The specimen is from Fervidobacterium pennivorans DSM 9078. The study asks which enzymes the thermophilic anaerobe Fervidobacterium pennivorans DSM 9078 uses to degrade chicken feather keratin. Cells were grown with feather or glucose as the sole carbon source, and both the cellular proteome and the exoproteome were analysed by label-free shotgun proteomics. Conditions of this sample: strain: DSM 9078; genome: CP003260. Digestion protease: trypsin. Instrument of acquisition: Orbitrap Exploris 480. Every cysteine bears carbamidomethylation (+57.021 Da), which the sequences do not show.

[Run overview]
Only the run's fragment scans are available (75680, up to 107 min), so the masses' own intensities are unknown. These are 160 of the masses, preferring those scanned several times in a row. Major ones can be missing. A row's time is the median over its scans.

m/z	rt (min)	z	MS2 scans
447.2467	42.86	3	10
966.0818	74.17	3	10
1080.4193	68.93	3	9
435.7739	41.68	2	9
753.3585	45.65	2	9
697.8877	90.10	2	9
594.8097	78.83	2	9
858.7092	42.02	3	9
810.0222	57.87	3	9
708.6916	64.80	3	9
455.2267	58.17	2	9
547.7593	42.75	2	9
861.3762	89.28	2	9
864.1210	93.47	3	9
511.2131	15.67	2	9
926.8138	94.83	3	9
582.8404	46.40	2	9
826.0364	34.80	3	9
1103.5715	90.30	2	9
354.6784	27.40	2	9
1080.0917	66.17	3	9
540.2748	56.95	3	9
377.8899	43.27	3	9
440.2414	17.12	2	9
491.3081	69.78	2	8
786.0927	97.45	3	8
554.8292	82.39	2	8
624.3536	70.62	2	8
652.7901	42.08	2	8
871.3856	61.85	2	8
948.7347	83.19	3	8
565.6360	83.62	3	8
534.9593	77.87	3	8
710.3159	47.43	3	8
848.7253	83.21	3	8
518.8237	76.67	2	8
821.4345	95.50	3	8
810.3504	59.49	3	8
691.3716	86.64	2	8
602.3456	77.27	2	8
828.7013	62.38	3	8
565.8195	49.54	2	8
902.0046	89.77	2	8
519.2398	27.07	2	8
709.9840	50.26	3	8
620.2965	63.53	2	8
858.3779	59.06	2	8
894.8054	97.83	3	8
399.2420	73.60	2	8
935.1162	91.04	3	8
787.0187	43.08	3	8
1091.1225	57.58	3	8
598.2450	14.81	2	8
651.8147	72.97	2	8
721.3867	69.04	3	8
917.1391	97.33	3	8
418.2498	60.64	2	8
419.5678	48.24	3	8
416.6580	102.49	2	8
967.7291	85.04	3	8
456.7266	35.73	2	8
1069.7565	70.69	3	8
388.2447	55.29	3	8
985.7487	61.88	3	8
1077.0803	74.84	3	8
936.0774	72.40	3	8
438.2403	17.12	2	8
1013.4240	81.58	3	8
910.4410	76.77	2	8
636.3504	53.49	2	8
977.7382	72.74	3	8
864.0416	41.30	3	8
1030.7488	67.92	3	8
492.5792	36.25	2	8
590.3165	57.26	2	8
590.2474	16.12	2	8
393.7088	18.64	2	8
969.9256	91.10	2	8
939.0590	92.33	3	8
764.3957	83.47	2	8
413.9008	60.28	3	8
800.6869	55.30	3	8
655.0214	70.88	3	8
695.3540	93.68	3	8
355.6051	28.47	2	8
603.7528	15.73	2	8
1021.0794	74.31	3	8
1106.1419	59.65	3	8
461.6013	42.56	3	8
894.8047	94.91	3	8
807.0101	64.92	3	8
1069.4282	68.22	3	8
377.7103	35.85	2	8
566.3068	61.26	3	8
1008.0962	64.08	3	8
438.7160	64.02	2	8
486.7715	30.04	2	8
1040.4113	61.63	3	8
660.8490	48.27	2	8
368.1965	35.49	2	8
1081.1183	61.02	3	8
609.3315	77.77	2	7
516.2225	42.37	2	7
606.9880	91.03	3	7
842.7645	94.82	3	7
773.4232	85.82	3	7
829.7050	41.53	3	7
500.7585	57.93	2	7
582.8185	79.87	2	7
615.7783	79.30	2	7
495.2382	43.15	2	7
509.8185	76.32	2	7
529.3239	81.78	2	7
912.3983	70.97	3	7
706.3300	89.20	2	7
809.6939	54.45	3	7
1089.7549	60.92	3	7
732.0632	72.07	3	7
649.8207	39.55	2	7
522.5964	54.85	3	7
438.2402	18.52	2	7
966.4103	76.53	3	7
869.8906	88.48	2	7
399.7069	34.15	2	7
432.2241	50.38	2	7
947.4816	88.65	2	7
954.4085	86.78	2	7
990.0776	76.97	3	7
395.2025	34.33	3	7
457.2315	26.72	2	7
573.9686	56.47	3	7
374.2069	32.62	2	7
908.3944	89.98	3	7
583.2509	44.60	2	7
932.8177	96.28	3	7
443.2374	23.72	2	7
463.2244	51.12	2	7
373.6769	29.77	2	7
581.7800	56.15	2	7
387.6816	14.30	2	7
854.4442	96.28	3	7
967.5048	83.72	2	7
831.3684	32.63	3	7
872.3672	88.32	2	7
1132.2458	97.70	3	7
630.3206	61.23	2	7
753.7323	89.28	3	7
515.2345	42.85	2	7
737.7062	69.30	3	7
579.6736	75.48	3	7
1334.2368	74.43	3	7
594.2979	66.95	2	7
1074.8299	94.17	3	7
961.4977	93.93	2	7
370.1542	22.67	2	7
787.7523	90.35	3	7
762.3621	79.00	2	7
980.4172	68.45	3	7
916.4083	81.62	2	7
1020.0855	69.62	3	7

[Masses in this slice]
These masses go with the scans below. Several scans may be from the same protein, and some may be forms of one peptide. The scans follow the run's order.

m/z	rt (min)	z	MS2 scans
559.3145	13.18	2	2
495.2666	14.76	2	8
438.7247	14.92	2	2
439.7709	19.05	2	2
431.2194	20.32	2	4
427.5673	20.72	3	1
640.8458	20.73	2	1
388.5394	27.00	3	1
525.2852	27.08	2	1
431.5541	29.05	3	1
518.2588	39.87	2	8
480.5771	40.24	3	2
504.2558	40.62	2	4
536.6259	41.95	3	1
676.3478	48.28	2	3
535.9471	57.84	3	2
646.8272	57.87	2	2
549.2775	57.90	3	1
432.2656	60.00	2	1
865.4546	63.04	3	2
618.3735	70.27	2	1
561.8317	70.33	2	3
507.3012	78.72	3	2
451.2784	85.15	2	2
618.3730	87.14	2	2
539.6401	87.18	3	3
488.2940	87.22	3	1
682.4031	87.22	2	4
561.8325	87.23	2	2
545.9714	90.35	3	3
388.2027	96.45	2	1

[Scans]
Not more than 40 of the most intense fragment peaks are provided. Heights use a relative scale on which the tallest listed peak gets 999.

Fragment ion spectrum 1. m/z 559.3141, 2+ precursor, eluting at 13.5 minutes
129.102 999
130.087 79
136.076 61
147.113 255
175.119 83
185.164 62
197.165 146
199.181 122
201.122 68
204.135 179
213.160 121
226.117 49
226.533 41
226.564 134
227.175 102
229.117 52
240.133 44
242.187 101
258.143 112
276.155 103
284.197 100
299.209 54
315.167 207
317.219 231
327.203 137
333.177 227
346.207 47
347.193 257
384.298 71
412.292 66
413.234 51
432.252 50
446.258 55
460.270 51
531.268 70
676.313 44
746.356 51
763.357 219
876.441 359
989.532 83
Marked peaks:
y(1) +K 147.113
y(3) +AQ 346.207
y(7) 763.357
y(8) +I 876.441
y(9) +I 989.532
b(2) +KI 242.187
y(1)-H2O 129.102
y(1)-NH3 130.087
y(2)-NH3 258.143
Ranking:
* KIISSQDAQK (confidence 99%)
Protein: ABC-type dipeptide transport system, periplasmic component (Ferpe_1837, H9UEE5)

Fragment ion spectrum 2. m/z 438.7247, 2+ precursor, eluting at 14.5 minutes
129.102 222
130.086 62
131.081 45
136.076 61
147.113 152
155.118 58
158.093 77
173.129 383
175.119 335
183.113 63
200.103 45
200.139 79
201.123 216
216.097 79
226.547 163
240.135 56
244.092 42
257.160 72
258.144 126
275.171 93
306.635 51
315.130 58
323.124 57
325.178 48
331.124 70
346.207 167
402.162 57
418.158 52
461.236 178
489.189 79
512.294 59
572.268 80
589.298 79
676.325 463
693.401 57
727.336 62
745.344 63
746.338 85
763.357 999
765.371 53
Against scan 1, the neutral mass is about 241.18 Da lighter. Shared peaks include that scan's y(1), y(3) and y(7).
Marked peaks:
y(1) +K 147.113
y(2) +Q 275.171
y(3) +A 346.207
y(4) +D 461.236
y(5) +Q 589.298
y(6) +S 676.325
y(7) +S 763.357
b(2) +IS 201.123
y(1)-H2O 129.102
y(1)-NH3 130.086
y(2)-H2O 257.160
y(2)-NH3 258.144
y(5)-NH3 572.268
y(7)-H2O 745.344
b(2)-H2O 183.113
a(2) 173.129
internal AQ 200.103
internal SQ 216.097
internal QD 244.092
internal QDA 315.130
internal SQD 331.124
internal SQDA 402.162
internal SSQD 418.158
Ranking:
* ISSQDAQK (confidence 99%)
Protein: ABC-type dipeptide transport system, periplasmic component (Ferpe_1837, H9UEE5)

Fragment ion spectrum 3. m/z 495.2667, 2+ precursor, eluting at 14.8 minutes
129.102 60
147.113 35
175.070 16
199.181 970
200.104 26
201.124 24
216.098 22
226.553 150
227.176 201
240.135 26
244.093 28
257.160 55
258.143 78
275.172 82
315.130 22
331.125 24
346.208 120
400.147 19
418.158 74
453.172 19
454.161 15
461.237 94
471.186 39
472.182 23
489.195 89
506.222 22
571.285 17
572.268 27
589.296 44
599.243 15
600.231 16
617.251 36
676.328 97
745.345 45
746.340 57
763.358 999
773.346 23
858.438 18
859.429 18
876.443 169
Against scan 2, this peptide measures about 113.08 Da heavier. Recurring here: scan 2's y(1), y(2), y(3), y(4), y(5), y(6) and y(7).
Marked peaks:
y(1) +K 147.113
y(2) +Q 275.172
y(3) +A 346.208
y(4) +D 461.237
y(5) +Q 589.296
y(6) +S 676.328
y(7) +S 763.358
y(8) +I 876.443
b(2) +II 227.176
y(1)-H2O 129.102
y(2)-H2O 257.160
y(2)-NH3 258.143
y(5)-H2O 571.285
y(5)-NH3 572.268
y(7)-H2O 745.345
y(7)-NH3 746.340
y(8)-H2O 858.438
a(2) 199.181
internal SS 175.070
internal AQ 200.104
internal IS 201.124
internal SQ 216.098
internal QD 244.093
internal QDA 315.130
internal SQD 331.125
internal SSQD 418.158
Ranking:
* IISSQDAQK (confidence 99%)
Protein: ABC-type dipeptide transport system, periplasmic component (Ferpe_1837, H9UEE5)

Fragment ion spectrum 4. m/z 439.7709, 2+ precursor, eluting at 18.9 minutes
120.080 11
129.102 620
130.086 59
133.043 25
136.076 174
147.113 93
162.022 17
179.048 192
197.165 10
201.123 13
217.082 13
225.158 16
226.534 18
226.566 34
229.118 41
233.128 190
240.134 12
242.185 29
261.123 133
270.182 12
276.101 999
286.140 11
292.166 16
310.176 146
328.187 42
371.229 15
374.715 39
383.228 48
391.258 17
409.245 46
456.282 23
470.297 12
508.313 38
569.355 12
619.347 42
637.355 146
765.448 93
Marked peaks:
y(1) +K 147.113
y(2) +Y 310.176
y(3) +V 409.245
y(4) +V 508.313
y(5) +E 637.355
y(6) +K 765.448
y(6)++ 383.228
b(2) +LK 242.185
b(3) +E 371.229
b(4) +V 470.297
y(1)-H2O 129.102
y(1)-NH3 130.086
y(2)-H2O 292.166
y(5)-H2O 619.347
y(6)-NH3++ 374.715
b(2)-NH3 225.158
internal EVV 328.187
internal KEVV 456.282
immonium Y 136.076
Ranking:
* LKEVVYK (confidence 99%)
Protein: ABC-type dipeptide transport system, periplasmic component (Ferpe_1837, H9UEE5)

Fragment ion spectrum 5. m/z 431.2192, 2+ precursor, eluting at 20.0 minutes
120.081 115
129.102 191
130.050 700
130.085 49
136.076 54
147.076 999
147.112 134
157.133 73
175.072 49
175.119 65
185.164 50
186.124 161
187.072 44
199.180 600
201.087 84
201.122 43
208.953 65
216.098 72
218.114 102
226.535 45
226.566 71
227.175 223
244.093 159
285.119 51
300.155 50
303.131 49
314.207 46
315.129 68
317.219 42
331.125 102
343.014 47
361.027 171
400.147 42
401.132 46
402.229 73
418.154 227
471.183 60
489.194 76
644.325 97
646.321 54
Relative to scan 3, the neutral mass is about 128.10 Da lighter. The peaks in common include that scan's b(2). Shifted by that mass: that scan's y(2) to 147.076 (y(1) here), y(3) to 218.114 (y(2) here).
Marked peaks:
y(1) +Q 147.076
y(2) +A 218.114
b(2) +II 227.175
b(3) +S 314.207
b(6) +SQD 644.325
y(1)-NH3 130.050
y(2)-NH3 201.087
y(3)-H2O 315.129
a(2) 199.180
internal SS 175.072
internal DA 187.072
internal IS 201.122
internal SQ 216.098
internal QD 244.093
internal SSQ-H2O 285.119
internal SSQ 303.131
internal SQD 331.125
internal SSQD 418.154
Ranking:
* IISSQDAQ (confidence 90%)
Protein: ABC-type dipeptide transport system, periplasmic component (Ferpe_1837, H9UEE5)

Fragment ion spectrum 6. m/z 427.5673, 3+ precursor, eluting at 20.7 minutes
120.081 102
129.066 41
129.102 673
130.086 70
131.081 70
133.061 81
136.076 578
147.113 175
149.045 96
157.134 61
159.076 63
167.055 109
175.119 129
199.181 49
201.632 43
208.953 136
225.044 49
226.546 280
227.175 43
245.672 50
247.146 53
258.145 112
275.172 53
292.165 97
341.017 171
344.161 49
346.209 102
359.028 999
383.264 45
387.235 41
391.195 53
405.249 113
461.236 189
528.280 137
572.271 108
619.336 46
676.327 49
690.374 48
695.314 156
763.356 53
Compared with scan 1, this peptide measures about 163.07 Da heavier. The peaks in common include that scan's y(1), y(3) and y(7). Moved by the same mass: that scan's b(2) to 405.249 (b(3) here).
Marked peaks:
y(1) +K 147.113
y(2) +Q 275.172
y(3) +A 346.209
y(4) +D 461.236
y(6) +SQ 676.327
y(7) +S 763.356
b(2) +YK 292.165
b(3) +I 405.249
y(1)-H2O 129.102
y(1)-NH3 130.086
y(2)-NH3 258.145
y(5)-NH3 572.271
b(3)-H2O 387.235
immonium Y 136.076
Ranking:
* YKIISSQDAQK (confidence 99%)
Protein: ABC-type dipeptide transport system, periplasmic component (Ferpe_1837, H9UEE5)

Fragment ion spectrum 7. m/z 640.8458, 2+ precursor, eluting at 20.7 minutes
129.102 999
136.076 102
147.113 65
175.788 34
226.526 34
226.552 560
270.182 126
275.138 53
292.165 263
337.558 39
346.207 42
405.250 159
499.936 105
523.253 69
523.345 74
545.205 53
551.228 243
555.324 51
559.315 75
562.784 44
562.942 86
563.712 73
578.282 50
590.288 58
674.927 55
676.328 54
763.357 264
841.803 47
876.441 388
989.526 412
The same neutral mass as scan 6, at another charge and at about the same time. Shared peaks include that scan's b(2), b(3), y(1), y(3), y(6) and y(7).
Marked peaks:
y(1) +K 147.113
y(3) +AQ 346.207
y(6) +SQD 676.328
y(7) +S 763.357
y(8) +I 876.441
y(9) +I 989.526
y(10)++ +K 559.315
b(2) +YK 292.165
b(3) +I 405.250
y(1)-H2O 129.102
b(2)-NH3 275.138
immonium Y 136.076
Ranking:
* YKIISSQDAQK (confidence 99%)
Protein: ABC-type dipeptide transport system, periplasmic component (Ferpe_1837, H9UEE5)

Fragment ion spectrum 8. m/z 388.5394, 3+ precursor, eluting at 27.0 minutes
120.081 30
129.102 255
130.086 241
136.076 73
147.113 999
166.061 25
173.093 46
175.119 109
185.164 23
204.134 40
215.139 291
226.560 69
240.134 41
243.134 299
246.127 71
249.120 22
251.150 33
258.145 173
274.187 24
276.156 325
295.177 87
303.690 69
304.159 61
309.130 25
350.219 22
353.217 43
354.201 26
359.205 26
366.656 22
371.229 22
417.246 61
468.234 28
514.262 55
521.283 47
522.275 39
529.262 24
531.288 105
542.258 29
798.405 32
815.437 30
Marked peaks: -
Ranking: no reliable match

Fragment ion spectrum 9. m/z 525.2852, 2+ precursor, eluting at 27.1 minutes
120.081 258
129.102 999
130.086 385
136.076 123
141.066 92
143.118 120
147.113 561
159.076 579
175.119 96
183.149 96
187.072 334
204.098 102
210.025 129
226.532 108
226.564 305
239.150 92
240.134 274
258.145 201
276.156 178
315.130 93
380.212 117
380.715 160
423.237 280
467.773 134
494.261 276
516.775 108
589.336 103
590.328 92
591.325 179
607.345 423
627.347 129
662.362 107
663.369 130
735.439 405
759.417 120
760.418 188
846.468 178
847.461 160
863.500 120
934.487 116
Marked peaks:
y(1) +K 147.113
y(2) +E 276.156
y(4) +AF 494.261
y(5) +L 607.345
y(6) +K 735.439
y(7) +Q 863.500
y(8)++ +A 467.773
b(2) +DA 187.072
b(3) +Q 315.130
b(6) +KLA 627.347
y(1)-H2O 129.102
y(1)-NH3 130.086
y(2)-H2O 258.145
y(5)-H2O 589.336
y(7)-NH3 846.468
a(2) 159.076
prec-NH3++ 516.775
immonium F 120.081
Ranking:
* DAQKLAFEK (confidence 99%)
Protein: ABC-type dipeptide transport system, periplasmic component (Ferpe_1837, H9UEE5)

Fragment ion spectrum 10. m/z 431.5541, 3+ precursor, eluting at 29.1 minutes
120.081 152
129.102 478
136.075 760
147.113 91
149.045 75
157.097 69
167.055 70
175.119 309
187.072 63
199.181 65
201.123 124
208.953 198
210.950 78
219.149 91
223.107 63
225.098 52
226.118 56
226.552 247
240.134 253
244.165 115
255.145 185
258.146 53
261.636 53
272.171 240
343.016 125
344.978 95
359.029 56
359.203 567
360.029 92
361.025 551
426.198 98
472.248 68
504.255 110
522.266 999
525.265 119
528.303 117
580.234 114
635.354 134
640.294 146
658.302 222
Marked peaks:
y(1) +R 175.119
y(2) +P 272.171
y(3) +S 359.203
y(4) +Y 522.266
y(4)++ 261.636
y(5) +I 635.354
b(2) +EK 258.146
b(6) 658.302
y(2)-NH3 255.145
y(4)-H2O 504.255
b(2)-H2O 240.134
b(4)-H2O 426.198
b(5)-H2O 525.265
b(6)-H2O 640.294
internal GE 187.072
immonium Y 136.075
Ranking:
* EKGEVDIYSPR (confidence 99%)
Protein: ABC-type dipeptide transport system, periplasmic component (Ferpe_1837, H9UEE5)

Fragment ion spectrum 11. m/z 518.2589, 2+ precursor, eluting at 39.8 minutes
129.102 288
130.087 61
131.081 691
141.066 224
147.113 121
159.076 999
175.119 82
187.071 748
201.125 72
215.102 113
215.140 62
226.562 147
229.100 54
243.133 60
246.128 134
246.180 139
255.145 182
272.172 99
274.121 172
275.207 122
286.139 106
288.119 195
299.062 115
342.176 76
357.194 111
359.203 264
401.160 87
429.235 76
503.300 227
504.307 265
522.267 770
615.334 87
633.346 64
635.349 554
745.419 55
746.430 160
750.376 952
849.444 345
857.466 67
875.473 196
Relative to scan 10, this peptide measures about 257.14 Da lighter. Recurring here: that scan's y(1), y(2), y(3), y(4) and y(5).
Marked peaks:
y(1) +R 175.119
y(2) +P 272.172
y(3) +S 359.203
y(4) +Y 522.267
y(5) +I 635.349
y(6) +D 750.376
y(7) +V 849.444
b(2) +GE 187.071
b(3) +V 286.139
y(2)-NH3 255.145
y(3)-NH3 342.176
a(2) 159.076
internal VD 215.102
Ranking:
* GEVDIYSPR (confidence 99%)
Protein: ABC-type dipeptide transport system, periplasmic component (Ferpe_1837, H9UEE5)

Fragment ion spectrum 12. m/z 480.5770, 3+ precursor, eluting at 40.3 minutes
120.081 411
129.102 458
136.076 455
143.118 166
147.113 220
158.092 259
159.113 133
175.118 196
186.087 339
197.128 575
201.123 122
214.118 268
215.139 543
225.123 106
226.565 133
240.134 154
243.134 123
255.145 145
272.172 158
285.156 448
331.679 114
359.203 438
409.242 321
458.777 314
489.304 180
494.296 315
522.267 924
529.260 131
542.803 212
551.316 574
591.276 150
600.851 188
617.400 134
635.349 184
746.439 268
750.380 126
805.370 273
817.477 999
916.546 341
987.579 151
Relative to scan 10, this peptide measures about 147.07 Da heavier. Shared peaks include that scan's y(1), y(2), y(3), y(4) and y(5). Shifted by that mass: scan 10's b(6) to 805.370 (b(7) here).
Marked peaks:
y(1) +R 175.118
y(2) +P 272.172
y(3) +S 359.203
y(4) +Y 522.267
y(5) +I 635.349
y(6) +D 750.380
b(5) 591.276
b(7) +VD 805.370
y(1)-NH3 158.092
y(2)-NH3 255.145
immonium F 120.081
immonium Y 136.076
Ranking:
* FEKGEVDIYSPR (confidence 99%)
Protein: ABC-type dipeptide transport system, periplasmic component (Ferpe_1837, H9UEE5)

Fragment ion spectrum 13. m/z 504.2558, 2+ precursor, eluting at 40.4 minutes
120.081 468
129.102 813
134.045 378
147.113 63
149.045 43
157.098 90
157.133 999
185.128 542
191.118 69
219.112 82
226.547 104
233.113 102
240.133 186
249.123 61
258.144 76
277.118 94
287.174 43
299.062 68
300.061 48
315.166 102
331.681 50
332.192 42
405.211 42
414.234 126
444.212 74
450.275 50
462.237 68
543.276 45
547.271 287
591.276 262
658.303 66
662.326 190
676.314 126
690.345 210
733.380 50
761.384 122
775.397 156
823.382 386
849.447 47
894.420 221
Marked peaks:
y(1) +D 134.045
y(2) +V 233.113
y(5) +KGE 547.271
y(6) +E 676.314
y(7) +F 823.382
y(8) +A 894.420
b(2) +LA 185.128
b(7) 775.397
y(6)-H2O 658.303
b(6)-NH3++ 315.166
a(2) 157.133
internal AF-CO 191.118
internal AF 219.112
internal EK-H2O 240.133
internal FE-CO 249.123
internal EK 258.144
internal FE 277.118
internal FEK 405.211
internal KGEV 414.234
internal FEKG 462.237
immonium F 120.081
Ranking:
* LAFEKGEVD (confidence 99%)
Protein: ABC-type dipeptide transport system, periplasmic component (Ferpe_1837, H9UEE5)

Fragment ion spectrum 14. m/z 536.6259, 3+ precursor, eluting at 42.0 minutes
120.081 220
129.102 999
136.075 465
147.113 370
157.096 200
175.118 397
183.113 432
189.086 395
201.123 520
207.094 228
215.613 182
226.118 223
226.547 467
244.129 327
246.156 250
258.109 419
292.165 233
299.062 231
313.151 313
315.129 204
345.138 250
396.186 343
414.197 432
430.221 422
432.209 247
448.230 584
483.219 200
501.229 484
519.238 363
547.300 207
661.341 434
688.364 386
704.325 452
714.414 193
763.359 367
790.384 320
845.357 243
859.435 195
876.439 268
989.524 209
Against scan 7, this peptide measures about 327.18 Da heavier. Shared peaks include scan 7's y(1), y(7), y(8) and y(9).
Marked peaks:
y(1) +K 147.113
y(7) 763.359
y(8) +I 876.439
y(9) +I 989.524
y(1)-H2O 129.102
b(6)-H2O 714.414
a(2) 201.123
immonium Y 136.075
Ranking:
* EVVYKIISSQDAQK (confidence 90%)
Protein: ABC-type dipeptide transport system, periplasmic component (Ferpe_1837, H9UEE5)

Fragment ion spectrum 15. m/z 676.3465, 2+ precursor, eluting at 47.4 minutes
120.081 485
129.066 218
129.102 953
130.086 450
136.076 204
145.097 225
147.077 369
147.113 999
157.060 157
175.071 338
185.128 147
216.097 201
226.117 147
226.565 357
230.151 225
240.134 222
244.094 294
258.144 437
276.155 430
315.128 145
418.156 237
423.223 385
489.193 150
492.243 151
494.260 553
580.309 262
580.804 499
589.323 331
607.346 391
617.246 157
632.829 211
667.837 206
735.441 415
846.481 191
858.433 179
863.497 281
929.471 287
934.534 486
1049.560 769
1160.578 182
Compared with scan 9, the neutral mass is about 302.12 Da heavier. Recurring here: scan 9's y(1), y(2), y(4), y(5), y(6) and y(7). Moved by the same mass: that scan's b(2) to 489.193 (b(5) here), b(3) to 617.246 (b(6) here), b(6) to 929.471 (b(9) here).
Marked peaks:
y(1) +K 147.113
y(2) +E 276.155
y(3) +F 423.223
y(4) +A 494.260
y(5) +L 607.346
y(6) +K 735.441
y(7) +Q 863.497
y(8) +A 934.534
y(9) +D 1049.560
y(11)++ +SQ 632.829
b(2) +SS 175.071
b(4) +QD 418.156
b(5) +A 489.193
b(6) +Q 617.246
b(8) +KL 858.433
b(9) +A 929.471
y(1)-H2O 129.102
y(1)-NH3 130.086
y(2)-H2O 258.144
y(10)-H2O++ 580.309
y(10)-NH3++ 580.804
b(2)-H2O 157.060
a(2) 147.077
prec-NH3++ 667.837
internal LA 185.128
internal SQ 216.097
internal QD 244.094
internal QDA 315.128
immonium F 120.081
Ranking:
* SSQDAQKLAFEK (confidence 99%)
Protein: ABC-type dipeptide transport system, periplasmic component (Ferpe_1837, H9UEE5)

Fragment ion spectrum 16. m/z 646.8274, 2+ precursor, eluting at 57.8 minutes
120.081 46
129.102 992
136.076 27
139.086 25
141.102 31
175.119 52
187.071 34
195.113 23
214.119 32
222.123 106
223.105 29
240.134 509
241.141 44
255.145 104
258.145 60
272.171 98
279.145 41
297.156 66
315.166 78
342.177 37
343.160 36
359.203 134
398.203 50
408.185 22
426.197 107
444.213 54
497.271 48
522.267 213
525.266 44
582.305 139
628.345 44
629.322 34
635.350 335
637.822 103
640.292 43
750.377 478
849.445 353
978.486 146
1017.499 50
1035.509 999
Same neutral mass as scan 10, in a different charge state, but 29 min later. Shared peaks include scan 10's b(2), y(1), y(2), y(3), y(4) and y(5).
Marked peaks:
y(1) +R 175.119
y(2) +P 272.171
y(3) +S 359.203
y(4) +Y 522.267
y(5) +I 635.350
y(6) +D 750.377
y(7) +V 849.445
y(8) +E 978.486
y(9) +G 1035.509
y(10)++ +K 582.305
b(2) +EK 258.145
b(3) +G 315.166
b(4) +E 444.213
y(2)-NH3 255.145
y(3)-NH3 342.177
y(9)-H2O 1017.499
b(2)-H2O 240.134
b(3)-H2O 297.156
b(4)-H2O 426.197
b(5)-H2O 525.266
b(6)-H2O 640.292
prec-H2O++ 637.822
internal GE 187.071
immonium Y 136.076
Ranking:
* EKGEVDIYSPR (confidence 99%)
Protein: ABC-type dipeptide transport system, periplasmic component (Ferpe_1837, H9UEE5)

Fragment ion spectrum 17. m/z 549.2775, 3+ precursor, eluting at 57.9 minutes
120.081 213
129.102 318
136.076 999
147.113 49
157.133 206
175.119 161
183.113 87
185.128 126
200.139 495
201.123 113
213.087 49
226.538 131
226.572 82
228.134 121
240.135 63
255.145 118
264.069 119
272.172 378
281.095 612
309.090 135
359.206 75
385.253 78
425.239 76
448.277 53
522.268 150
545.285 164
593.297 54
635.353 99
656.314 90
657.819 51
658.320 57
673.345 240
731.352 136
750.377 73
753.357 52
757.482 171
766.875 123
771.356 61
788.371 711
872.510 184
Relative to scan 12, the neutral mass is about 206.10 Da heavier. The peaks in common include that scan's y(1), y(2), y(3), y(4), y(5) and y(6).
Marked peaks:
y(1) +R 175.119
y(2) +P 272.172
y(3) +S 359.206
y(4) +Y 522.268
y(5) +I 635.353
y(6) +D 750.377
y(10)++ 593.297
y(11)++ +E 657.819
y(12)++ +F 731.352
y(13)++ +A 766.875
b(2) +LA 185.128
y(2)-NH3 255.145
a(2) 157.133
immonium F 120.081
immonium Y 136.076
y(11)++ iso1 658.320
Ranking:
* LAFEKGEVDIYSPR with a sodium ion in place of a proton (+21.982 Da); the site is not settled (confidence 90%)
Protein: ABC-type dipeptide transport system, periplasmic component (Ferpe_1837, H9UEE5)

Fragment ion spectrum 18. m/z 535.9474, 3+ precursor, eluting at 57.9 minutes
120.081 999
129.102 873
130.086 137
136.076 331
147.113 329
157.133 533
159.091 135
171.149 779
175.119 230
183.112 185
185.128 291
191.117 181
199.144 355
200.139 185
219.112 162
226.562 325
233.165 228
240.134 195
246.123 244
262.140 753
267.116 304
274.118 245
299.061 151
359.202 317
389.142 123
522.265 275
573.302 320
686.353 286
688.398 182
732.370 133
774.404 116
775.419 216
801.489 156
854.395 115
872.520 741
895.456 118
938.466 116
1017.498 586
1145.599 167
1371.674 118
Compared with scan 17, this peptide measures about 39.99 Da lighter. The peaks in common include scan 17's b(2), y(1), y(3) and y(4). Moved by the same mass, divided by the ion's charge: that scan's y(10)++ to 573.302.
Marked peaks:
y(1) +R 175.119
y(3) +SP 359.202
y(4) +Y 522.265
y(6) +D[-18.0106]I 732.370
y(9) +GEV 1017.498
y(10) +K 1145.599
y(10)++ 573.302
b(2) +LA 185.128
a(2) 157.133
immonium F 120.081
immonium Y 136.076
Ranking:
* LAFEKGEVD[-18.0106]IYSPR (confidence 85%)
* another sequence or form (confidence 15%)
Protein: ABC-type dipeptide transport system, periplasmic component (Ferpe_1837, H9UEE5)

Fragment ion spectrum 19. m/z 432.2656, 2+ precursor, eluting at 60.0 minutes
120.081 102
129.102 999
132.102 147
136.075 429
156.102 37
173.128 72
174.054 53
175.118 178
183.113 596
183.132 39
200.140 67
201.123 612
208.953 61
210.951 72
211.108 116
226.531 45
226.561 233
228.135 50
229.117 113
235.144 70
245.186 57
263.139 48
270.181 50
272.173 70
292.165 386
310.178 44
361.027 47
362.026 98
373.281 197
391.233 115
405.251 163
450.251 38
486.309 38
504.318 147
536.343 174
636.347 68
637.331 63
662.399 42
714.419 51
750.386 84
Marked peaks:
y(1) +I 132.102
y(2) +I 245.186
y(3) +K 373.281
y(4) +Y 536.343
b(2) +EV 229.117
b(5)++ +VYK 310.178
b(2)-H2O 211.108
b(6)-H2O 714.419
a(2) 201.123
internal VYK 391.233
internal YKI 405.251
internal VYKI 504.318
immonium Y 136.075
Ranking:
* EVVYKII (confidence 98%)
Protein: ABC-type dipeptide transport system, periplasmic component (Ferpe_1837, H9UEE5)

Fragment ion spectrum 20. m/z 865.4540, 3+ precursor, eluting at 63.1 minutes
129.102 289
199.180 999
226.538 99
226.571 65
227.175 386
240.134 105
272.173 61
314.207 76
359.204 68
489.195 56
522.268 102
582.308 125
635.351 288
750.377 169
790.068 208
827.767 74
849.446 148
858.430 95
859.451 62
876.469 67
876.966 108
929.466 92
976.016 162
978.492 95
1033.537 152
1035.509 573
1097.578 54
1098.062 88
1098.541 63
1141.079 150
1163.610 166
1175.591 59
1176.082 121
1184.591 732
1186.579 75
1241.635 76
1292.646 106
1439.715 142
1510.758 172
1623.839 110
Compared with scan 12, this peptide measures about 1154.63 Da heavier. Shared peaks include scan 12's y(2), y(3), y(4), y(5) and y(6).
Marked peaks:
y(2) +PR 272.173
y(3) +S 359.204
y(4) +Y 522.268
y(5) +I 635.351
y(6) +D 750.377
y(7) +V 849.446
y(8) +E 978.492
y(9) +G 1035.509
y(10) +K 1163.610
y(10)++ 582.308
y(11) +E 1292.646
y(12) +F 1439.715
y(13) +A 1510.758
y(14) +L 1623.839
y(15)++ +K 876.469
y(17)++ +AQ 976.016
y(18)++ +D 1033.537
y(20)++ +SQ 1141.079
y(21)++ +S 1184.591
y(21)+++ 790.068
b(2) +II 227.175
b(3) +S 314.207
y(21)-H2O++ 1175.591
y(21)-NH3++ 1176.082
a(2) 199.180
prec-H2O+++ 859.451
y(15)++ iso1 876.966
Ranking:
* IISSQDAQKLAFEKGEVDIYSPR (confidence 99%)
Protein: ABC-type dipeptide transport system, periplasmic component (Ferpe_1837, H9UEE5)

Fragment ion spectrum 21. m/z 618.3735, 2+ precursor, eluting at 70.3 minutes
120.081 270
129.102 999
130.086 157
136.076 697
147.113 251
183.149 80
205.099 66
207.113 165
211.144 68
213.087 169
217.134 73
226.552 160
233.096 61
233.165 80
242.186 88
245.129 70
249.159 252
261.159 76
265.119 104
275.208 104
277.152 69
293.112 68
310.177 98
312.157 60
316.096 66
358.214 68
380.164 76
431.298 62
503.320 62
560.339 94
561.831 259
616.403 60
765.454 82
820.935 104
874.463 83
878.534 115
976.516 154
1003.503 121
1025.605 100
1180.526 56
Compared with scan 4, this peptide measures about 357.21 Da heavier. Shared peaks include scan 4's y(1), y(2) and y(6). Moved by the same mass, divided by the ion's charge: scan 4's y(6)++ to 561.831 (y(9)++ here).
Marked peaks:
y(1) +K 147.113
y(2) +Y 310.177
y(6) 765.454
y(7) +L 878.534
y(8) +F 1025.605
y(9)++ +P 561.831
b(2) +LP 211.144
b(3) +F 358.214
y(1)-H2O 129.102
y(1)-NH3 130.086
a(2) 183.149
immonium F 120.081
immonium Y 136.076
Ranking:
* LPFLKEVVYK (confidence 99%)
Protein: ABC-type dipeptide transport system, periplasmic component (Ferpe_1837, H9UEE5)

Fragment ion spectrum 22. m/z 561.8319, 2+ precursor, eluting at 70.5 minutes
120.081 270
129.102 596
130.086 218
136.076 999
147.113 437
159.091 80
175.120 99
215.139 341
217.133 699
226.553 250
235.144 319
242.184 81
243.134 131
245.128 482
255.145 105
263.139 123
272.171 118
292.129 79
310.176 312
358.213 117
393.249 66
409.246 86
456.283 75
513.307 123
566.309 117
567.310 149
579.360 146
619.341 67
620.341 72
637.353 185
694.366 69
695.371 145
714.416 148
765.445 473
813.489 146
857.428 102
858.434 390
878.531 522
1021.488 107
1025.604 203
Relative to scan 21, this peptide measures about 113.08 Da lighter. Shared peaks include that scan's y(1), y(2), y(6), y(7) and y(8). Moved by the same mass: scan 21's b(3) to 245.128 (b(2) here).
Marked peaks:
y(1) +K 147.113
y(2) +Y 310.176
y(3) +V 409.246
y(5) +EV 637.353
y(6) +K 765.445
y(7) +L 878.531
y(8) +F 1025.604
y(8)++ 513.307
b(2) +PF 245.128
b(3) +L 358.213
b(6) +KEV 714.416
b(7) +V 813.489
y(1)-H2O 129.102
y(1)-NH3 130.086
y(5)-H2O 619.341
y(5)-NH3 620.341
b(4)-NH3++ 235.144
a(2) 217.133
internal LK 242.184
internal VY 263.139
internal KEVV 456.283
immonium F 120.081
immonium Y 136.076
Ranking:
* PFLKEVVYK (confidence 99%)
Protein: ABC-type dipeptide transport system, periplasmic component (Ferpe_1837, H9UEE5)

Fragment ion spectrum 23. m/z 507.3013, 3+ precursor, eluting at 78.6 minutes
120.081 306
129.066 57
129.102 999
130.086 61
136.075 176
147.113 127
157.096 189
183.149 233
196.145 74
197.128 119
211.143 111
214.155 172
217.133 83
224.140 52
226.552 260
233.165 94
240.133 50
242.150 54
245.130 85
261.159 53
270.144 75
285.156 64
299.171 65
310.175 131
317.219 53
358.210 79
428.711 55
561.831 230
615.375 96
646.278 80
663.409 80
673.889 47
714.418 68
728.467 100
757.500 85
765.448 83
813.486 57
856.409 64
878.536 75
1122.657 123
Relative to scan 21, this peptide measures about 284.15 Da heavier. Recurring here: scan 21's y(1), y(2), y(6), y(7) and y(9)++.
Marked peaks:
y(1) +K 147.113
y(2) +Y 310.175
y(6) 765.448
y(7) +L 878.536
y(9) +PF 1122.657
y(9)++ 561.831
b(2) +GV 157.096
b(3) +Q 285.156
y(1)-NH3 130.086
y(11)-NH3++ 673.889
a(2) 129.102
internal LP-CO 183.149
internal LP 211.143
internal QL-CO 214.155
internal PF-CO 217.133
internal FL-CO 233.165
internal QL 242.150
internal PF 245.130
internal FL 261.159
internal LPF 358.210
internal PFLKEV 714.418
immonium F 120.081
immonium Y 136.075
Ranking:
* GVQLPFLKEVVYK (confidence 99%)
Protein: ABC-type dipeptide transport system, periplasmic component (Ferpe_1837, H9UEE5)

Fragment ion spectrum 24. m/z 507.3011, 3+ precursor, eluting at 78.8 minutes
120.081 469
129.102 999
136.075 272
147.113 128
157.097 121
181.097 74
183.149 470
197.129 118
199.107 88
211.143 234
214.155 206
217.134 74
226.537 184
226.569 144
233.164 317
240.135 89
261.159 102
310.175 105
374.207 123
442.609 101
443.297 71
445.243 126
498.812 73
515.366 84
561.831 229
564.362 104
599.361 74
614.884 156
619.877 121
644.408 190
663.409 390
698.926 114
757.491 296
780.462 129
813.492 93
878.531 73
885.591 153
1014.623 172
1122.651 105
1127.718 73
The same precursor as scan 23 and at about the same time. Recurring here: scan 23's b(2), y(1), y(2), y(7), y(9) and y(9)++.
Marked peaks:
y(1) +K 147.113
y(2) +Y 310.175
y(7) 878.531
y(9) +PF 1122.651
y(9)++ 561.831
b(2) +GV 157.097
a(2) 129.102
immonium F 120.081
immonium Y 136.075
Ranking:
* GVQLPFLKEVVYK (confidence 85%)
* another sequence or form (confidence 15%)
Protein: ABC-type dipeptide transport system, periplasmic component (Ferpe_1837, H9UEE5)

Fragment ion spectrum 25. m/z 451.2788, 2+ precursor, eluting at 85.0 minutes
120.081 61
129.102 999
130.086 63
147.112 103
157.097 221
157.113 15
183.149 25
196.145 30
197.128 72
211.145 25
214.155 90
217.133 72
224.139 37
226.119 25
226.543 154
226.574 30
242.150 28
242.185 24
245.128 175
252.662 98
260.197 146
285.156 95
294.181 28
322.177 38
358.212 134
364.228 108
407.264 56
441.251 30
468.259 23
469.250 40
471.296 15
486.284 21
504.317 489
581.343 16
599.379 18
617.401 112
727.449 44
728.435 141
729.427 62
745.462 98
Compared with scan 24, the neutral mass is about 618.34 Da lighter. Recurring here: that scan's b(2) and y(1). Shifted by that mass, divided by the ion's charge: scan 24's y(7) to 260.197 (y(2) here), y(9) to 504.317 (y(4) here), y(9)++ to 252.662 (y(4)++ here).
Marked peaks:
y(1) +K 147.112
y(2) +L 260.197
y(3) +F 407.264
y(4) +P 504.317
y(4)++ 252.662
y(5) +L 617.401
y(6) +Q 745.462
b(2) +GV 157.097
b(3) +Q 285.156
y(1)-NH3 130.086
y(2)-H2O 242.185
y(6)-NH3 728.435
a(2) 129.102
internal LP-CO 183.149
internal LP 211.145
internal QL-CO 214.155
internal PF-CO 217.133
internal QL 242.150
internal PF 245.128
internal LPF 358.212
internal LPFL 471.296
immonium F 120.081
Ranking:
* GVQLPFLK (confidence 99%)
Protein: ABC-type dipeptide transport system, periplasmic component (Ferpe_1837, H9UEE5)

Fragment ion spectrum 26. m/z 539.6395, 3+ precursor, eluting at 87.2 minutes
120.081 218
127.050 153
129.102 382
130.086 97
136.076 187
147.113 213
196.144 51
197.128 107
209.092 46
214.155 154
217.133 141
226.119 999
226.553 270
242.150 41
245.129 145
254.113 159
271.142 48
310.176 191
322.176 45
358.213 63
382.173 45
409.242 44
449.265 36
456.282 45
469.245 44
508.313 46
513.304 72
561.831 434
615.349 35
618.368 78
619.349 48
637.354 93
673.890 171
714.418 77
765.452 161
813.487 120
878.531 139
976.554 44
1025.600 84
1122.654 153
Relative to scan 23, this peptide measures about 97.01 Da heavier. Shared peaks include scan 23's y(1), y(2), y(6), y(7), y(9) and y(9)++. Moved by the same mass: scan 23's b(2) to 254.113 (b(3) here), b(3) to 382.173 (b(4) here).
Marked peaks:
y(1) +K 147.113
y(2) +Y 310.176
y(3) +V 409.242
y(4) +V 508.313
y(5) +E 637.354
y(6) +K 765.452
y(7) +L 878.531
y(8) +F 1025.600
y(8)++ 513.304
y(9) +P 1122.654
y(9)++ 561.831
y(10)++ +L 618.368
b(3) +D[-18.0106]GV 254.113
b(4) +Q 382.173
y(1)-H2O 129.102
y(1)-NH3 130.086
y(5)-H2O 619.349
y(11)-NH3++ 673.890
a(2) 127.050
a(3) 226.119
internal QL-CO 214.155
internal PF-CO 217.133
internal QL 242.150
internal PF 245.129
internal LPF 358.213
internal KEVV 456.282
internal PFLKE 615.349
internal PFLKEV 714.418
immonium F 120.081
immonium Y 136.076
Ranking:
* D[-18.0106]GVQLPFLKEVVYK (confidence 85%)
* another sequence or form (confidence 15%)
Protein: ABC-type dipeptide transport system, periplasmic component (Ferpe_1837, H9UEE5)

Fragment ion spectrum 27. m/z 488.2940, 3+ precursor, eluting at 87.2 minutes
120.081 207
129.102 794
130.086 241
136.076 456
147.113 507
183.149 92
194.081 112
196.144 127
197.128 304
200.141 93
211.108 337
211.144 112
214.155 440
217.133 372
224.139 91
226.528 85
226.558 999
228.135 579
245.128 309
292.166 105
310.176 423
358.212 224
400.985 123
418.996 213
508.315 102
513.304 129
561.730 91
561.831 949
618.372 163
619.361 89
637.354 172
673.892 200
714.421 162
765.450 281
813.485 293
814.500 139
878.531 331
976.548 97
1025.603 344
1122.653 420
Compared with scan 24, the neutral mass is about 57.02 Da lighter. Shared peaks include scan 24's y(1), y(2), y(7), y(9) and y(9)++.
Marked peaks:
y(1) +K 147.113
y(2) +Y 310.176
y(4) +VV 508.315
y(5) +E 637.354
y(6) +K 765.450
y(7) +L 878.531
y(8) +F 1025.603
y(8)++ 513.304
y(9) +P 1122.653
y(9)++ 561.831
y(10)++ +L 618.372
b(2) +VQ 228.135
y(1)-H2O 129.102
y(1)-NH3 130.086
y(2)-H2O 292.166
y(11)-NH3++ 673.892
b(2)-NH3 211.108
a(2) 200.141
internal LP-CO 183.149
internal LP 211.144
internal PF-CO 217.133
internal PF 245.128
internal LPF 358.212
internal PFLKEV 714.421
immonium F 120.081
immonium Y 136.076
Ranking:
* VQLPFLKEVVYK (confidence 99%)
Protein: ABC-type dipeptide transport system, periplasmic component (Ferpe_1837, H9UEE5)

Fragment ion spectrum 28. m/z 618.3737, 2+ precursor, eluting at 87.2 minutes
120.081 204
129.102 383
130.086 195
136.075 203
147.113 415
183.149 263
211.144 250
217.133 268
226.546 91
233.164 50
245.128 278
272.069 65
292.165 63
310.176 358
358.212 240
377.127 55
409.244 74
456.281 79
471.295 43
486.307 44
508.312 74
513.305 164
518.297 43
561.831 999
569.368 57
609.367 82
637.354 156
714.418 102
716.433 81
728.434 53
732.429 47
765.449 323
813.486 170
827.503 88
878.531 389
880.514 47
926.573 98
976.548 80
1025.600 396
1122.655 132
Same precursor as scan 21, but 17 min later. Shared peaks include that scan's b(2), b(3), y(1), y(2), y(6), y(7), y(8) and y(9)++.
Marked peaks:
y(1) +K 147.113
y(2) +Y 310.176
y(3) +V 409.244
y(4) +V 508.312
y(5) +E 637.354
y(6) +K 765.449
y(7) +L 878.531
y(8) +F 1025.600
y(8)++ 513.305
y(9) +P 1122.655
y(9)++ 561.831
b(2) +LP 211.144
b(3) +F 358.212
b(4) +L 471.295
b(6) +KE 728.434
b(7) +V 827.503
b(8) +V 926.573
y(1)-H2O 129.102
y(1)-NH3 130.086
y(2)-H2O 292.165
a(2) 183.149
prec-H2O++ 609.367
internal PF-CO 217.133
internal PF 245.128
internal KEVV 456.281
internal PFLK 486.307
internal FLKE 518.297
internal PFLKEV 714.418
immonium F 120.081
immonium Y 136.075
Ranking:
* LPFLKEVVYK (confidence 99%)
Protein: ABC-type dipeptide transport system, periplasmic component (Ferpe_1837, H9UEE5)

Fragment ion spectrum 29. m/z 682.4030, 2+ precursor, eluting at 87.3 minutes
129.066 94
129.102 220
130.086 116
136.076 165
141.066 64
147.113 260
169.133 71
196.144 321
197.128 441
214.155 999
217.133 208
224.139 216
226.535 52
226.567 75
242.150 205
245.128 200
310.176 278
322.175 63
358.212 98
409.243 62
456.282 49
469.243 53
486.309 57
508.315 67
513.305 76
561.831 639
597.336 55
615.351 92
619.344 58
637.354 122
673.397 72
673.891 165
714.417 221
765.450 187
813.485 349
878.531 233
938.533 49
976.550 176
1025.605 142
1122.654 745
Relative to scan 27, this peptide measures about 99.07 Da lighter. The peaks in common include scan 27's y(4), y(5), y(6), y(7), y(8), y(8)++, y(9) and y(9)++.
Marked peaks:
y(1) +K 147.113
y(2) +Y 310.176
y(3) +V 409.243
y(4) +V 508.315
y(5) +E 637.354
y(6) +K 765.450
y(7) +L 878.531
y(8) +F 1025.605
y(8)++ 513.305
y(9) +P 1122.654
y(9)++ 561.831
b(2) +QL 242.150
y(1)-H2O 129.102
y(1)-NH3 130.086
y(5)-H2O 619.344
b(2)-H2O 224.139
b(3)-NH3 322.175
b(4)-NH3 469.243
b(8)-NH3 938.533
a(2) 214.155
prec-H2O++ 673.397
prec-NH3++ 673.891
internal PF-CO 217.133
internal PF 245.128
internal LPF 358.212
internal KEVV 456.282
internal PFLK 486.309
internal PFLKE 615.351
internal PFLKEV 714.417
immonium Y 136.076
Ranking:
* QLPFLKEVVYK (confidence 99%)
Protein: ABC-type dipeptide transport system, periplasmic component (Ferpe_1837, H9UEE5)

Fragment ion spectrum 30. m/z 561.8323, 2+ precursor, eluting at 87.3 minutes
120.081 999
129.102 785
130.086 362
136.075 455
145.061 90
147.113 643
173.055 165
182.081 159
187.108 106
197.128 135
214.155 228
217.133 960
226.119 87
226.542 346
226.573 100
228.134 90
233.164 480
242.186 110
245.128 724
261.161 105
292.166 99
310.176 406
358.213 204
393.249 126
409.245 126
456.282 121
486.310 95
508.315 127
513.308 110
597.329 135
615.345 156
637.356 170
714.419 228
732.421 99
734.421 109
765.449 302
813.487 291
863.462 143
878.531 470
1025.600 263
The same precursor as scan 22, but 17 min later. Shared peaks include that scan's y(1), y(2), y(3), y(5), y(6), y(7), y(8) and y(8)++.
Marked peaks:
y(1) +K 147.113
y(2) +Y 310.176
y(3) +V 409.245
y(4) +V 508.315
y(5) +E 637.356
y(6) +K 765.449
y(7) +L 878.531
y(8) +F 1025.600
y(8)++ 513.308
b(2) +PF 245.128
b(3) +L 358.213
b(4) +K 486.310
b(5) +E 615.345
b(6) +V 714.419
b(7) +V 813.487
y(1)-H2O 129.102
y(1)-NH3 130.086
y(2)-H2O 292.166
a(2) 217.133
internal FL-CO 233.164
internal LK 242.186
internal FL 261.161
internal KEVV 456.282
immonium F 120.081
immonium Y 136.075
Ranking:
* PFLKEVVYK (confidence 99%)
Protein: ABC-type dipeptide transport system, periplasmic component (Ferpe_1837, H9UEE5)

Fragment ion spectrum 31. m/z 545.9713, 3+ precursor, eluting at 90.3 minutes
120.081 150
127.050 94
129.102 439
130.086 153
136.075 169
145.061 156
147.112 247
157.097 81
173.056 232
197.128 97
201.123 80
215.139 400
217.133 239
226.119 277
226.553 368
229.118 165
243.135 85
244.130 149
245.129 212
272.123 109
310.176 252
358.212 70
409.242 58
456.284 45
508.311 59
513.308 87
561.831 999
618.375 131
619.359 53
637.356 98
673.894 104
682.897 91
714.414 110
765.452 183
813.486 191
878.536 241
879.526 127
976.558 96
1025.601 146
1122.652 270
Compared with scan 26, the neutral mass is about 19.00 Da heavier. The peaks in common include scan 26's y(5), y(6), y(7), y(8), y(8)++, y(9), y(9)++ and y(10)++.
Marked peaks:
y(1) +K 147.112
y(2) +Y 310.176
y(3) +V 409.242
y(4) +V 508.311
y(5) +E 637.356
y(6) +K 765.452
y(7) +L 878.536
y(8) +F 1025.601
y(8)++ 513.308
y(9) +P 1122.652
y(9)++ 561.831
y(10)++ +L 618.375
y(11)++ +Q[+0.9840] 682.897
b(2) +DG 173.056
b(3) +V 272.123
y(1)-H2O 129.102
y(1)-NH3 130.086
y(11)-H2O++ 673.894
a(2) 145.061
a(3) 244.130
internal GV 157.097
internal VQ[+0.9840]-CO 201.123
internal Q[+0.9840]L-CO 215.139
internal PF-CO 217.133
internal VQ[+0.9840] 229.118
internal Q[+0.9840]L 243.135
internal PF 245.129
internal LPF 358.212
internal KEVV 456.284
internal PFLKEV 714.414
immonium F 120.081
immonium Y 136.075
Ranking:
* DGVQ[+0.9840]LPFLKEVVYK (confidence 99%)
Protein: ABC-type dipeptide transport system, periplasmic component (Ferpe_1837, H9UEE5)

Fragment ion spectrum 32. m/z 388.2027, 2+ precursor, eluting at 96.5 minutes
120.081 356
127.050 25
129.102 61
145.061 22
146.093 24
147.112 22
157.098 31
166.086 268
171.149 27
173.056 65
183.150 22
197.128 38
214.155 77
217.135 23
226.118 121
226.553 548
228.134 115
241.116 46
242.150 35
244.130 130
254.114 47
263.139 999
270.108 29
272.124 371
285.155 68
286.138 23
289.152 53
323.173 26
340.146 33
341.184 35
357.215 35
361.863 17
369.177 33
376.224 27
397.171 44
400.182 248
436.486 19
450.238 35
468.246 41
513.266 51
Marked peaks:
y(1) +F 166.086
y(2) +P 263.139
y(3) +L 376.224
b(2) +DG 173.056
b(3) +V 272.124
b(4) +Q 400.182
b(5) +L 513.266
b(3)-H2O 254.114
a(2) 145.061
a(3) 244.130
internal GV-CO 129.102
internal GV 157.098
internal QL-CO 214.155
internal VQ 228.134
internal QL 242.150
internal GVQ 285.155
immonium F 120.081
Ranking:
* DGVQLPF (confidence 95%)
Protein: ABC-type dipeptide transport system, periplasmic component (Ferpe_1837, H9UEE5)

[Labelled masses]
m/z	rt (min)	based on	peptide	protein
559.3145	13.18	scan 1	KIISSQDAQK	ABC-type dipeptide transport system, periplasmic component (H9UEE5)
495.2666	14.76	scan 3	IISSQDAQK	ABC-type dipeptide transport system, periplasmic component (H9UEE5)
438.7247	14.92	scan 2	ISSQDAQK	ABC-type dipeptide transport system, periplasmic component (H9UEE5)
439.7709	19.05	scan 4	LKEVVYK	ABC-type dipeptide transport system, periplasmic component (H9UEE5)
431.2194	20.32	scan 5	IISSQDAQ	ABC-type dipeptide transport system, periplasmic component (H9UEE5)
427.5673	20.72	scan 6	YKIISSQDAQK	ABC-type dipeptide transport system, periplasmic component (H9UEE5)
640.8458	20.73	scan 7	YKIISSQDAQK	ABC-type dipeptide transport system, periplasmic component (H9UEE5)
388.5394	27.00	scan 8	unknown	-
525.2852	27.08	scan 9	DAQKLAFEK	ABC-type dipeptide transport system, periplasmic component (H9UEE5)
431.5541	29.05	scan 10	EKGEVDIYSPR	ABC-type dipeptide transport system, periplasmic component (H9UEE5)
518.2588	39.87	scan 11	GEVDIYSPR	ABC-type dipeptide transport system, periplasmic component (H9UEE5)
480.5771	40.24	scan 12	FEKGEVDIYSPR	ABC-type dipeptide transport system, periplasmic component (H9UEE5)
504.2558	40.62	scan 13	LAFEKGEVD	ABC-type dipeptide transport system, periplasmic component (H9UEE5)
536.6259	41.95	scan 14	EVVYKIISSQDAQK	ABC-type dipeptide transport system, periplasmic component (H9UEE5)
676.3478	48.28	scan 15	SSQDAQKLAFEK	ABC-type dipeptide transport system, periplasmic component (H9UEE5)
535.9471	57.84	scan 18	LAFEKGEVD[-18.0106]IYSPR	ABC-type dipeptide transport system, periplasmic component (H9UEE5)
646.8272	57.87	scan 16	EKGEVDIYSPR	ABC-type dipeptide transport system, periplasmic component (H9UEE5)
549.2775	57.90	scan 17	LAFEKGEVDIYSPR and a sodium ion in place of a proton (+21.982 Da), position not fixed by the fragments	ABC-type dipeptide transport system, periplasmic component (H9UEE5)
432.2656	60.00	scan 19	EVVYKII	ABC-type dipeptide transport system, periplasmic component (H9UEE5)
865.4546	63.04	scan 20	IISSQDAQKLAFEKGEVDIYSPR	ABC-type dipeptide transport system, periplasmic component (H9UEE5)
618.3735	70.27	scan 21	LPFLKEVVYK	ABC-type dipeptide transport system, periplasmic component (H9UEE5)
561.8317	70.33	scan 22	PFLKEVVYK	ABC-type dipeptide transport system, periplasmic component (H9UEE5)
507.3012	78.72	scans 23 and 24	GVQLPFLKEVVYK	ABC-type dipeptide transport system, periplasmic component (H9UEE5)
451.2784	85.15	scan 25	GVQLPFLK	ABC-type dipeptide transport system, periplasmic component (H9UEE5)
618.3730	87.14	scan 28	LPFLKEVVYK	ABC-type dipeptide transport system, periplasmic component (H9UEE5)
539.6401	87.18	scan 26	D[-18.0106]GVQLPFLKEVVYK	ABC-type dipeptide transport system, periplasmic component (H9UEE5)
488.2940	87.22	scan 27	VQLPFLKEVVYK	ABC-type dipeptide transport system, periplasmic component (H9UEE5)
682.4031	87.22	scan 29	QLPFLKEVVYK	ABC-type dipeptide transport system, periplasmic component (H9UEE5)
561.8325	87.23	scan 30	PFLKEVVYK	ABC-type dipeptide transport system, periplasmic component (H9UEE5)
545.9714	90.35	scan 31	DGVQ[+0.9840]LPFLKEVVYK	ABC-type dipeptide transport system, periplasmic component (H9UEE5)
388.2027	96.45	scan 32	DGVQLPF	ABC-type dipeptide transport system, periplasmic component (H9UEE5)

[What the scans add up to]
- Scans 1, 2, 3, 4, 5, 6, 7, 9, 10, 11, 12, 13, 14, 15, 16, 17, 18, 19, 20, 21, 22, 23, 24, 25, 26, 27, 28, 29, 30, 31 and 32: 24 peptides of ABC-type dipeptide transport system, periplasmic component (Ferpe_1837, H9UEE5). These scans cover residues 240-276 of its 577 residues.